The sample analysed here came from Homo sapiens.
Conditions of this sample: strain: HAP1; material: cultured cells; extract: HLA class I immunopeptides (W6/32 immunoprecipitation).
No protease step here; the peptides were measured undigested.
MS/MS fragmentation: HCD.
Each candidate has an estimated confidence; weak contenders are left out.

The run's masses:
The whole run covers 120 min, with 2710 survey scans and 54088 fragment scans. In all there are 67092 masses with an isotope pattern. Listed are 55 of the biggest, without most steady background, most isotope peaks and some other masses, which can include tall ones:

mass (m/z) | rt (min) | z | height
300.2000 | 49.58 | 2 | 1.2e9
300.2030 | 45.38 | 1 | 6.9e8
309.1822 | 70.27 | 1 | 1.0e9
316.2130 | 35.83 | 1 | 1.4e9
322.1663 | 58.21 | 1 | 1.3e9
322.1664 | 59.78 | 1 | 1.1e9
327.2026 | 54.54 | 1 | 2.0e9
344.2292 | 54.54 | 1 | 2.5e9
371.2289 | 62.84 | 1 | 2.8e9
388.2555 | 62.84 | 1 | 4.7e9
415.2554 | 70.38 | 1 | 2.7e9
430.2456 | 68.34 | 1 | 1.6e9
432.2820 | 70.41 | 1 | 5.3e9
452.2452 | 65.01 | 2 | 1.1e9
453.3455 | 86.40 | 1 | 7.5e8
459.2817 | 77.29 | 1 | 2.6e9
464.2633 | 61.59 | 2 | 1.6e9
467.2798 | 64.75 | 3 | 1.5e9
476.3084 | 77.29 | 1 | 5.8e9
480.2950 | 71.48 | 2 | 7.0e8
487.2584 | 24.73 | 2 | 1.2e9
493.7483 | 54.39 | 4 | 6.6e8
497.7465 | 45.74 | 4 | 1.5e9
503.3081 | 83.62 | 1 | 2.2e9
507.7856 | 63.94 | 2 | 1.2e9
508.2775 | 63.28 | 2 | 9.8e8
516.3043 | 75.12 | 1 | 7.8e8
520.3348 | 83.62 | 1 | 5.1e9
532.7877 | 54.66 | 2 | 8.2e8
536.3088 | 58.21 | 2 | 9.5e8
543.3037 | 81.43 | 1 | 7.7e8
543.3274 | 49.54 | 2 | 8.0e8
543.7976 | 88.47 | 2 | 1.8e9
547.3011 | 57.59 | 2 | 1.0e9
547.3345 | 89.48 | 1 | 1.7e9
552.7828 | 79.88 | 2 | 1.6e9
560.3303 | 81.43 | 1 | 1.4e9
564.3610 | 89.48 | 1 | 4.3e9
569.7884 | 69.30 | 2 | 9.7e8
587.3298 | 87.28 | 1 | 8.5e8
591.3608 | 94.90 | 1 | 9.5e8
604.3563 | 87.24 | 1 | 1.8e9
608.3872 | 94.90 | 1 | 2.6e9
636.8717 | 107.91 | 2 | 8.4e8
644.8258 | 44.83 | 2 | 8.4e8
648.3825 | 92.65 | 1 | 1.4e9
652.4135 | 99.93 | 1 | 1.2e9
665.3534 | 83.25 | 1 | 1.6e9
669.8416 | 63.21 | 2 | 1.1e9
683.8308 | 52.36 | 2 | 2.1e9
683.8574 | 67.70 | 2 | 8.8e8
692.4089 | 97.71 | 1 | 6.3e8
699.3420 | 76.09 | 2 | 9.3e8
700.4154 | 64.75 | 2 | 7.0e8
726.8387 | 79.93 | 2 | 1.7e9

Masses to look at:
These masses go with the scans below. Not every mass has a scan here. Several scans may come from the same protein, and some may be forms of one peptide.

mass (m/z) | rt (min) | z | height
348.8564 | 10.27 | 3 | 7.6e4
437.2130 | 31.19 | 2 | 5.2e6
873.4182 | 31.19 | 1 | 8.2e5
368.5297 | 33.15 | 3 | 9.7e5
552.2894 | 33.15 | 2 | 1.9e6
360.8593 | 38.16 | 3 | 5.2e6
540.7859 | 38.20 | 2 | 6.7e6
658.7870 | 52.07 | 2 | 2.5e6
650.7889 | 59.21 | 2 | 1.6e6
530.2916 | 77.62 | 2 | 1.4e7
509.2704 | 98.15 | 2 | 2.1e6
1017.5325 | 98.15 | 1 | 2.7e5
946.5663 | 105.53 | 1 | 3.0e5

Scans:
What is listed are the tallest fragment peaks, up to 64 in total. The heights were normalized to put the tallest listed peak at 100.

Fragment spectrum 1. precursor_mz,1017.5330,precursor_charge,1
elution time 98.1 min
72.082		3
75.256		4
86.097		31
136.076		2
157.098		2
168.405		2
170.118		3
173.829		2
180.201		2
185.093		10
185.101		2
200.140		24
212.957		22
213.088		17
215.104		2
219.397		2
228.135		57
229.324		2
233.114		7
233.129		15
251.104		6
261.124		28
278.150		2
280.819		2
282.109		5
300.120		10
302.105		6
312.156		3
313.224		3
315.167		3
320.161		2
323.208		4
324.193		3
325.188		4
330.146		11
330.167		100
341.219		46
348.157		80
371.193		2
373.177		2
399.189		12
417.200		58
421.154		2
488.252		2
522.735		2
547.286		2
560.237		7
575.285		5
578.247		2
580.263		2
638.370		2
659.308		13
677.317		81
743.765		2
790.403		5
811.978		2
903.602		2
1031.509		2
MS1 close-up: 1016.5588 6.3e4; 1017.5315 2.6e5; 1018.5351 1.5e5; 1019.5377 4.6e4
First choice: NLIPYSPDV (99%)
From: ER membrane protein complex subunit 1 (EMC1, Q8N766)
Peak identities: 330.167 [y3]; 677.317 [y6]; 348.157 [internal PYS]; 417.200 [y4]; 228.135 [b2]; 341.219 [b3]; 86.097 [imm(L/I)]; 261.124 [internal PY]; 200.140 [a2]; 213.088 [internal PD]; 233.129 [internal PY-CO]; 659.308 [y6-H2O]; 399.189 [y4-H2O]; 330.146 [internal PYS-H2O]; 300.120 [internal SPD]; 185.093 [internal SP]; 560.237 [internal PYSPD]; 233.114 [y2]; 251.104 [internal YS]; 282.109 [internal SPD-H2O]; 790.403 [y7]; 313.224 [a3]; 72.082 [imm(V)]; 312.156 [y3-H2O]; 157.098 [internal SP-CO]; 136.076 [imm(Y)]; 580.263 [y5]; 215.104 [y2-H2O]

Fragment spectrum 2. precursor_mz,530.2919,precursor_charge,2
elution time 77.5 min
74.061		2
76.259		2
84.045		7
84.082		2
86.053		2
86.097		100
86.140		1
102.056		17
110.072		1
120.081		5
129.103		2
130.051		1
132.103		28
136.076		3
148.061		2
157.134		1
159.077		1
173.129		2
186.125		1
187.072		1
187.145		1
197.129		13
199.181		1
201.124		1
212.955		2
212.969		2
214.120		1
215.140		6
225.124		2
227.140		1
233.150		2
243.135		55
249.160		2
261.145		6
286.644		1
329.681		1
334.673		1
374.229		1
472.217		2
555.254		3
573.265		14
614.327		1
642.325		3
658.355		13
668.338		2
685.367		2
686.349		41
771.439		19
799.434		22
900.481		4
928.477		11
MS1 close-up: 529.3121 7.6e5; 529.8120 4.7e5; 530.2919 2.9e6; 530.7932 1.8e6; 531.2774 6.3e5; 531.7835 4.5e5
First choice: REGETIIEL (70%) / EDARTILEL (30%)
From: Leukocyte surface antigen CD47 (CD47, Q08722), if the peptide is right
Peak identities, assuming the first: 86.097 [imm(L/I)]; 243.135 [y2-H2O]; 686.349 [b6]; 132.103 [y1]; 799.434 [b7]; 771.439 [a7]; 102.056 [imm(E)]; 573.265 [b5]; 197.129 [internal TI-H2O]; 658.355 [a6]; 928.477 [b8]; 84.045 [imm(E-H2O)]; 215.140 [internal TI]; 261.145 [y2]; 900.481 [a8]; 555.254 [b5-H2O]; 472.217 [b4]; 74.061 [imm(T)]; 668.338 [b6-H2O]; 334.673 [b6-H2O++]; 374.229 [y3]; 159.077 [internal EG-CO]; 187.145 [internal TI-CO]; 187.072 [internal EG]

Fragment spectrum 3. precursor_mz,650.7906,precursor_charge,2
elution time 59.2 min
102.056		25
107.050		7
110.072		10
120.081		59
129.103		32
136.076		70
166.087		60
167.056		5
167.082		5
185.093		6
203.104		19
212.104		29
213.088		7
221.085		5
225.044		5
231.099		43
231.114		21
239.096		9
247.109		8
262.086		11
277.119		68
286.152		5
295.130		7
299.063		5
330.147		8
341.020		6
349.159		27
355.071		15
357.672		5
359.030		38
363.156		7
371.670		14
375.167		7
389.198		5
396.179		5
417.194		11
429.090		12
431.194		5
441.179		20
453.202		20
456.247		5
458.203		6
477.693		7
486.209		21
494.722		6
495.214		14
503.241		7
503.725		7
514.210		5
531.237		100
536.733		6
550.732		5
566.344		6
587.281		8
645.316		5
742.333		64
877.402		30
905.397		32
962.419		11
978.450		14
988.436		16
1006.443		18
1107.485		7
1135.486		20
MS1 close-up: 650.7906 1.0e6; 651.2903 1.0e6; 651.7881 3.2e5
First choice: REMNPNYTEF (99%)
From: Glycogen synthase kinase-3 beta (GSK3B, P49841) (or a close relative)
Peak identities: 531.237 [b4]; 136.076 [imm(Y)]; 277.119 [y2-H2O]; 742.333 [b6]; 166.087 [y1]; 120.081 [imm(F)]; 231.099 [internal TE]; 905.397 [b7]; 877.402 [a7]; 212.104 [internal NP]; 102.056 [imm(E)]; 1135.486 [b9]; 453.202 [b7++]; 203.104 [internal TE-CO]; 1006.443 [b8]; 988.436 [b8-H2O]; 978.450 [a8]; 371.670 [b6++]; 495.214 [b8-NH3++]; 417.194 [b3]; 503.241 [a4]; 503.725 [b8++]; 295.130 [y2]; 213.088 [internal TE-H2O]; 375.167 [internal PNY]; 363.156 [b6-NH3++]; 494.722 [b8-H2O++]; 396.179 [y3]; 514.210 [b4-NH3]; 286.152 [b2]; 389.198 [a3]

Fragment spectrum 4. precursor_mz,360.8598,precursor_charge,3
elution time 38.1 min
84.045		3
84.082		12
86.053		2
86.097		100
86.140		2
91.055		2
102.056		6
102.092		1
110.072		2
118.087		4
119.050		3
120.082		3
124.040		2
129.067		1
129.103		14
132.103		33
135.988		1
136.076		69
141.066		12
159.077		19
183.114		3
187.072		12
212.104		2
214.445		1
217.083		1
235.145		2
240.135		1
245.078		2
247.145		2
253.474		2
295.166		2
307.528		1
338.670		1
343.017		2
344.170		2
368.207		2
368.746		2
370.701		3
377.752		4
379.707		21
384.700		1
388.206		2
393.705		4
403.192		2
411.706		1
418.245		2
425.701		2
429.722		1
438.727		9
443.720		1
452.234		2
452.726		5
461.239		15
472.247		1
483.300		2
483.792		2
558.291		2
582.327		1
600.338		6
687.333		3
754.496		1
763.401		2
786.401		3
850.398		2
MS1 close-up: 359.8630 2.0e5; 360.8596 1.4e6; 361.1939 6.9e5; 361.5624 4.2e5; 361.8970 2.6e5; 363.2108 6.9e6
First choice: GEKKDEVYL (99%)
From: Glycogen synthase kinase-3 beta (GSK3B, P49841)
Peak identities: 86.097 [imm(L/I)]; 136.076 [imm(Y)]; 132.103 [y1]; 159.077 [a2]; 187.072 [b2]; 84.082 [imm(K-NH3)]; 102.056 [imm(E)]; 393.705 [b7++]; 786.401 [b7]; 687.333 [b6]; 84.045 [imm(E-H2O)]; 245.078 [internal DE]; 344.170 [b6++]; 558.291 [b5]; 295.166 [y2]; 384.700 [b7-H2O++]; 217.083 [internal DE-CO]

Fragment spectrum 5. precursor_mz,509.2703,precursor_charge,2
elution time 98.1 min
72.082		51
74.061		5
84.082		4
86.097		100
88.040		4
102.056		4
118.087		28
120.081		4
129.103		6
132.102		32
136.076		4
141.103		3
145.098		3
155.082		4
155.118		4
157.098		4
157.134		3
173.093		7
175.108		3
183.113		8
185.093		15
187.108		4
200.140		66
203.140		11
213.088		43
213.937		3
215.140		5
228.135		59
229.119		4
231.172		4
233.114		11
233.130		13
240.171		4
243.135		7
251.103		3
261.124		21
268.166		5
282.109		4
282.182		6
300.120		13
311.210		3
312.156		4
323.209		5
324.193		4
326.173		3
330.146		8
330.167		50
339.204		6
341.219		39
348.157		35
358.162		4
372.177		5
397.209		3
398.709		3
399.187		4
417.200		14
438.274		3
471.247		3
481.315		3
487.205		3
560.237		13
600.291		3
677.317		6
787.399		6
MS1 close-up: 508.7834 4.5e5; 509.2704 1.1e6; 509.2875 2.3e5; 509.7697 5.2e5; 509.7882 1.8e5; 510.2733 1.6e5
Same neutral mass as scan 1, at another charge and at about the same time. Recurring here: scan 1's b2, b3, y2, y3, y4 and y6.
First choice: NLIPYSPDV (99%)
From: ER membrane protein complex subunit 1 (EMC1, Q8N766)
Peak identities: 86.097 [imm(L/I)]; 200.140 [a2]; 228.135 [b2]; 72.082 [imm(V)]; 330.167 [y3]; 213.088 [internal PD]; 341.219 [b3]; 348.157 [internal PYS]; 118.087 [y1]; 261.124 [internal PY]; 185.093 [internal SP]; 417.200 [y4]; 560.237 [internal PYSPD]; 300.120 [internal SPD]; 233.130 [internal PY-CO]; 233.114 [y2]; 330.146 [internal PYS-H2O]; 677.317 [y6]; 323.209 [b3-H2O]; 157.098 [internal SP-CO]; 312.156 [y3-H2O]; 88.040 [imm(D)]; 136.076 [imm(Y)]; 324.193 [b3-NH3]; 399.187 [y4-H2O]; 282.109 [internal SPD-H2O]; 438.274 [b4]; 251.103 [internal YS]

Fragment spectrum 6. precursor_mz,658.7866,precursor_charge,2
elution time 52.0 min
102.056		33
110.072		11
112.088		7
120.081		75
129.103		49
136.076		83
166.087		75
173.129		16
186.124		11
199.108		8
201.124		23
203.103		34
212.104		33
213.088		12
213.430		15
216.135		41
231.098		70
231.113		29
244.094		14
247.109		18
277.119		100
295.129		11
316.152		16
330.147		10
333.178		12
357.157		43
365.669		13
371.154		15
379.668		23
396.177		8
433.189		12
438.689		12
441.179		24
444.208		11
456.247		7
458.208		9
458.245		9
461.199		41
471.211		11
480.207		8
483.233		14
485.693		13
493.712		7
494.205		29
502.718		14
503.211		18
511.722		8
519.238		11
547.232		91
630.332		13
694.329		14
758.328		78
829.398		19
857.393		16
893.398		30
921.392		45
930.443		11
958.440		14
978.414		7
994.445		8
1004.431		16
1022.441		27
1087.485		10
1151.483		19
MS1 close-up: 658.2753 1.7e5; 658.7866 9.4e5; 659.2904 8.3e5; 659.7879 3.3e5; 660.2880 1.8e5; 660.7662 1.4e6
Compared with scan 3, this peptide measures about 15.99 Da heavier. The peaks in common include scan 3's y1, y2 and y3. Shifted by that mass, divided by the ion's charge: scan 3's b3 to 433.189, b4 to 547.232, b6 to 758.328, b6++ to 379.668, b7 to 921.392.
First choice: REM(ox)NPNYTEF (99%)
From: Glycogen synthase kinase-3 beta (GSK3B, P49841) (or a close relative)
Peak identities: 277.119 [y2-H2O]; 547.232 [b4]; 136.076 [imm(Y)]; 758.328 [b6]; 166.087 [y1]; 120.081 [imm(F)]; 231.098 [internal TE]; 921.392 [b7]; 461.199 [b7++]; 203.103 [internal TE-CO]; 212.104 [internal NP]; 102.056 [imm(E)]; 893.398 [a7]; 1022.441 [b8]; 379.668 [b6++]; 1151.483 [b9]; 503.211 [b8-NH3++]; 1004.431 [b8-H2O]; 857.393 [b7-CH4SO]; 371.154 [b6-NH3++]; 502.718 [b8-H2O++]; 694.329 [b6-CH4SO]; 958.440 [b8-CH4SO]; 483.233 [b4-CH4SO]; 213.088 [internal TE-H2O]; 433.189 [b3]; 295.129 [y2]; 519.238 [a4]; 1087.485 [b9-CH4SO]; 511.722 [b8++]; 396.177 [y3]; 994.445 [a8]; 112.088 [imm(R-NH3)]

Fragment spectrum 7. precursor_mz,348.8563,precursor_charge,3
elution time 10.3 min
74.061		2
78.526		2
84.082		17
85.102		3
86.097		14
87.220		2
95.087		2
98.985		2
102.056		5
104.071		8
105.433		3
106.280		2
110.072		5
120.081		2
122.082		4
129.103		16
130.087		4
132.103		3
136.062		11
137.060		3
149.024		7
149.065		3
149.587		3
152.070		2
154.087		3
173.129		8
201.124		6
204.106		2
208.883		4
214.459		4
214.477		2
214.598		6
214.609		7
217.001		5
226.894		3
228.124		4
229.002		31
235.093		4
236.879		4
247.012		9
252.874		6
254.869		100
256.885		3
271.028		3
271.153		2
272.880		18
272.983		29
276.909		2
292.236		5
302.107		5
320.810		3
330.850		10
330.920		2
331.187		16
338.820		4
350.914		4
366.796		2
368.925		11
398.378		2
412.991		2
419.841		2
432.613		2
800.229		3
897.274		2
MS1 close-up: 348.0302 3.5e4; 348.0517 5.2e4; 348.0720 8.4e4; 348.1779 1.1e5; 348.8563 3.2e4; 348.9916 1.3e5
First choice: no confident match

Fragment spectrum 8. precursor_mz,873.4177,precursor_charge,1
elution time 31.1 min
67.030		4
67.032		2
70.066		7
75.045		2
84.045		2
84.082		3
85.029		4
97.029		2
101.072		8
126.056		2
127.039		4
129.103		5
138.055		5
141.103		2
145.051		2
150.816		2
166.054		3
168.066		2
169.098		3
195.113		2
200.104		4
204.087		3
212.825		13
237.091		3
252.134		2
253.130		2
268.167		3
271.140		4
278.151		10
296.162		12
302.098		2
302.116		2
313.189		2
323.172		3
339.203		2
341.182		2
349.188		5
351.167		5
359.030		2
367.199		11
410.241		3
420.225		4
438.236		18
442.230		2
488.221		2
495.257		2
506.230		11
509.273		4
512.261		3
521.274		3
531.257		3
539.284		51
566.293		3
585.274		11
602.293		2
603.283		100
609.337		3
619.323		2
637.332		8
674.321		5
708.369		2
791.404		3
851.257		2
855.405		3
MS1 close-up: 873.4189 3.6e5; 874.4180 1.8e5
First choice: QAAPPTAAM(ox) (99%)
From: Homeobox protein Nkx-2.1 (NKX2-1, P43699)
Peak identities: 603.283 [y6]; 539.284 [y6-CH4SO]; 438.236 [internal PPTAA]; 296.162 [internal PPT]; 367.199 [internal APPT]; 585.274 [y6-H2O]; 506.230 [y5]; 278.151 [internal PPT-H2O]; 637.332 [b7]; 101.072 [a1]; 70.066 [imm(P)]; 674.321 [y7]; 351.167 [b4-NH3]; 271.140 [b3]; 200.104 [b2]; 566.293 [b6]; 855.405 [prec-H2O]; 609.337 [a7]; 237.091 [y2]; 166.054 [y1]; 169.098 [internal AP]; 341.182 [internal PTAA]; 619.323 [b7-H2O]; 84.045 [imm(Q-NH3)]; 141.103 [internal AP-CO]; 708.369 [b8]; 442.230 [y5-CH4SO]; 488.221 [y5-H2O]; 195.113 [internal PP]

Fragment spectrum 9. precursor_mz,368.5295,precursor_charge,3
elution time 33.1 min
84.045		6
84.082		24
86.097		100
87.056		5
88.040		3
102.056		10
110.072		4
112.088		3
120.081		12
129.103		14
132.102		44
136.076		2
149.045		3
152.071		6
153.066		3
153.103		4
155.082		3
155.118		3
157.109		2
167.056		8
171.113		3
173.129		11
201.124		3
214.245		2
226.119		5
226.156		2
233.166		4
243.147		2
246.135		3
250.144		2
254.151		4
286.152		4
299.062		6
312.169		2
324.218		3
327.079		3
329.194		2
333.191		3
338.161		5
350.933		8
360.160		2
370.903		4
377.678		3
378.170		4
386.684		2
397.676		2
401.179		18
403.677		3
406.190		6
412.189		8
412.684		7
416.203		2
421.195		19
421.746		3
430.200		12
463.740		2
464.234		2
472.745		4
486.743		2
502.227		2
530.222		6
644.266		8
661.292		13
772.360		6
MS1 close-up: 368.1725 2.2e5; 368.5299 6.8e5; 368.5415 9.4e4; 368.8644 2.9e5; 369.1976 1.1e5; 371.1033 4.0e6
First choice: REDENKSIL (99%)
From: Transmembrane protein 106A (TMEM106A, Q96A25)
Peak identities: 86.097 [imm(L/I)]; 132.102 [y1]; 84.082 [imm(K-NH3)]; 421.195 [b7-H2O++]; 401.179 [b3]; 430.200 [b7++]; 173.129 [internal SI-CO]; 102.056 [imm(E)]; 644.266 [b5]; 530.222 [b4]; 84.045 [imm(E-H2O)]; 772.360 [b6]; 87.056 [imm(N)]; 286.152 [b2]; 378.170 [b6-NH3++]; 88.040 [imm(D)]; 112.088 [imm(R-NH3)]; 377.678 [b6-H2O++]; 201.124 [internal SI]; 486.743 [b8++]; 386.684 [b6++]; 243.147 [internal NK]; 502.227 [a4]

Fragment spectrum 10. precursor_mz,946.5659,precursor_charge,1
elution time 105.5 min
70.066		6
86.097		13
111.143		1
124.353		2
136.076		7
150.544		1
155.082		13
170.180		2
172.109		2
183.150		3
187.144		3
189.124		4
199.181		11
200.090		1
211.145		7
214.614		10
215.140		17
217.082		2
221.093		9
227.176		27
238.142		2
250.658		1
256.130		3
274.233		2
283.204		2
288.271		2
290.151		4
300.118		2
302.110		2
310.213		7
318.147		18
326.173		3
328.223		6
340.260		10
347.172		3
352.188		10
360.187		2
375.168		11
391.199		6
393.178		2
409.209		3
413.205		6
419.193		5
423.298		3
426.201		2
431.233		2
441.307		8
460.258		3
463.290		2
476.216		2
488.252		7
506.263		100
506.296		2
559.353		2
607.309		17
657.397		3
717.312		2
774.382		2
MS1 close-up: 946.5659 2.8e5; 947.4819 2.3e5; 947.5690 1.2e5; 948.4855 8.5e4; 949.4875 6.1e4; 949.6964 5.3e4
First choice: IIITPGYGL (99%)
From: NAD(P) transhydrogenase, mitochondrial (NNT, Q13423)
Peak identities: 506.263 [y5]; 227.176 [b2]; 318.147 [internal PGY]; 607.309 [y6]; 215.140 [internal IT]; 155.082 [internal PG]; 86.097 [imm(L/I)]; 199.181 [a2]; 375.168 [internal PGYG]; 352.188 [y3]; 340.260 [b3]; 221.093 [internal GY]; 441.307 [b4]; 310.213 [internal IIT-H2O]; 136.076 [imm(Y)]; 70.066 [imm(P)]; 391.199 [y4-H2O]; 328.223 [internal IIT]; 419.193 [internal TPGY]; 189.124 [y2]; 256.130 [internal TPG]; 409.209 [y4]; 423.298 [b4-H2O]; 187.144 [internal IT-CO]

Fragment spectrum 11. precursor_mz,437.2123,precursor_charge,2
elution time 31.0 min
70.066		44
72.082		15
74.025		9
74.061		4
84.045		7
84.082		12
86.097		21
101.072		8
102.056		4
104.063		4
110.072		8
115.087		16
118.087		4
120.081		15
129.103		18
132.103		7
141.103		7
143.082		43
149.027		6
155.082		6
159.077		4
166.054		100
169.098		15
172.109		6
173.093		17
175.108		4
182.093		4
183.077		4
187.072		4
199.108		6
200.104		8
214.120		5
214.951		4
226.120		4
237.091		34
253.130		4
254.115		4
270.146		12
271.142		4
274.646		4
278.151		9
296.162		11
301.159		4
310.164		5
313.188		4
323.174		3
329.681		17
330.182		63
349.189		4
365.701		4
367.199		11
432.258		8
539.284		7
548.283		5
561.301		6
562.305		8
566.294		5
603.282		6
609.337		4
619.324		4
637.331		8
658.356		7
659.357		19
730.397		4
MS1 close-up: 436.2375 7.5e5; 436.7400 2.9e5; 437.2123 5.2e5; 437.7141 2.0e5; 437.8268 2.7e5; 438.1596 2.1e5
The same neutral mass as scan 8, at another charge and at about the same time. Recurring here: that scan's b2, b3, b6, b7, y1, y2 and y6.
First choice: QAAPPTAAM(ox) (99%)
From: Homeobox protein Nkx-2.1 (NKX2-1, P43699)
Peak identities: 166.054 [y1]; 70.066 [imm(P)]; 237.091 [y2]; 173.093 [y2-CH4SO]; 270.146 [internal PTA]; 367.199 [internal APPT]; 296.162 [internal PPT]; 278.151 [internal PPT-H2O]; 637.331 [b7]; 200.104 [b2]; 101.072 [a1]; 539.284 [y6-CH4SO]; 84.045 [imm(Q-NH3)]; 172.109 [a2]; 603.282 [y6]; 548.283 [b6-H2O]; 566.294 [b6]; 271.142 [b3]; 253.130 [b3-H2O]; 183.077 [b2-NH3]; 102.056 [y1-CH4SO]; 182.093 [b2-H2O]; 254.115 [b3-NH3]; 74.061 [imm(T)]; 609.337 [a7]; 619.324 [b7-H2O]

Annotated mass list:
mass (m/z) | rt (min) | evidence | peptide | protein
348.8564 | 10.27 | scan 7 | not assigned | -
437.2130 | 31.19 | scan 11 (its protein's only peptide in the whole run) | QAAPPTAAM(ox) | NKX2-1 (rests on one peptide)
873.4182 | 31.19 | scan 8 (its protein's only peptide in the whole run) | QAAPPTAAM(ox) | NKX2-1 (rests on one peptide)
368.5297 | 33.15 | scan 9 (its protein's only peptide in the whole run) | REDENKSIL | TMEM106A (rests on one peptide)
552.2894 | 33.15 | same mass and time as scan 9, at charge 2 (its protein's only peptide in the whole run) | REDENKSIL | TMEM106A (rests on one peptide)
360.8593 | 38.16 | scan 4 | GEKKDEVYL | GSK3B
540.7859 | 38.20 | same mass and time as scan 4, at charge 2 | GEKKDEVYL | GSK3B
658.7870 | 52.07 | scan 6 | REM(ox)NPNYTEF | GSK3B (or a close relative)
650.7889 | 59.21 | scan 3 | REMNPNYTEF | GSK3B (or a close relative)
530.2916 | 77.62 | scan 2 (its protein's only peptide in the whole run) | REGETIIEL (uncertain) | CD47, if the peptide is right (rests on one peptide)
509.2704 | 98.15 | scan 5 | NLIPYSPDV | EMC1
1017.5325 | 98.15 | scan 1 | NLIPYSPDV | EMC1
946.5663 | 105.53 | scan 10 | IIITPGYGL | NNT

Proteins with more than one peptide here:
- Scans 3, 4 and 6: 2 peptides of Glycogen synthase kinase-3 beta (GSK3B, P49841). These scans cover residues 120-128 and 282-291 of its 420 residues. 1 of the peptides could also come from a close relative.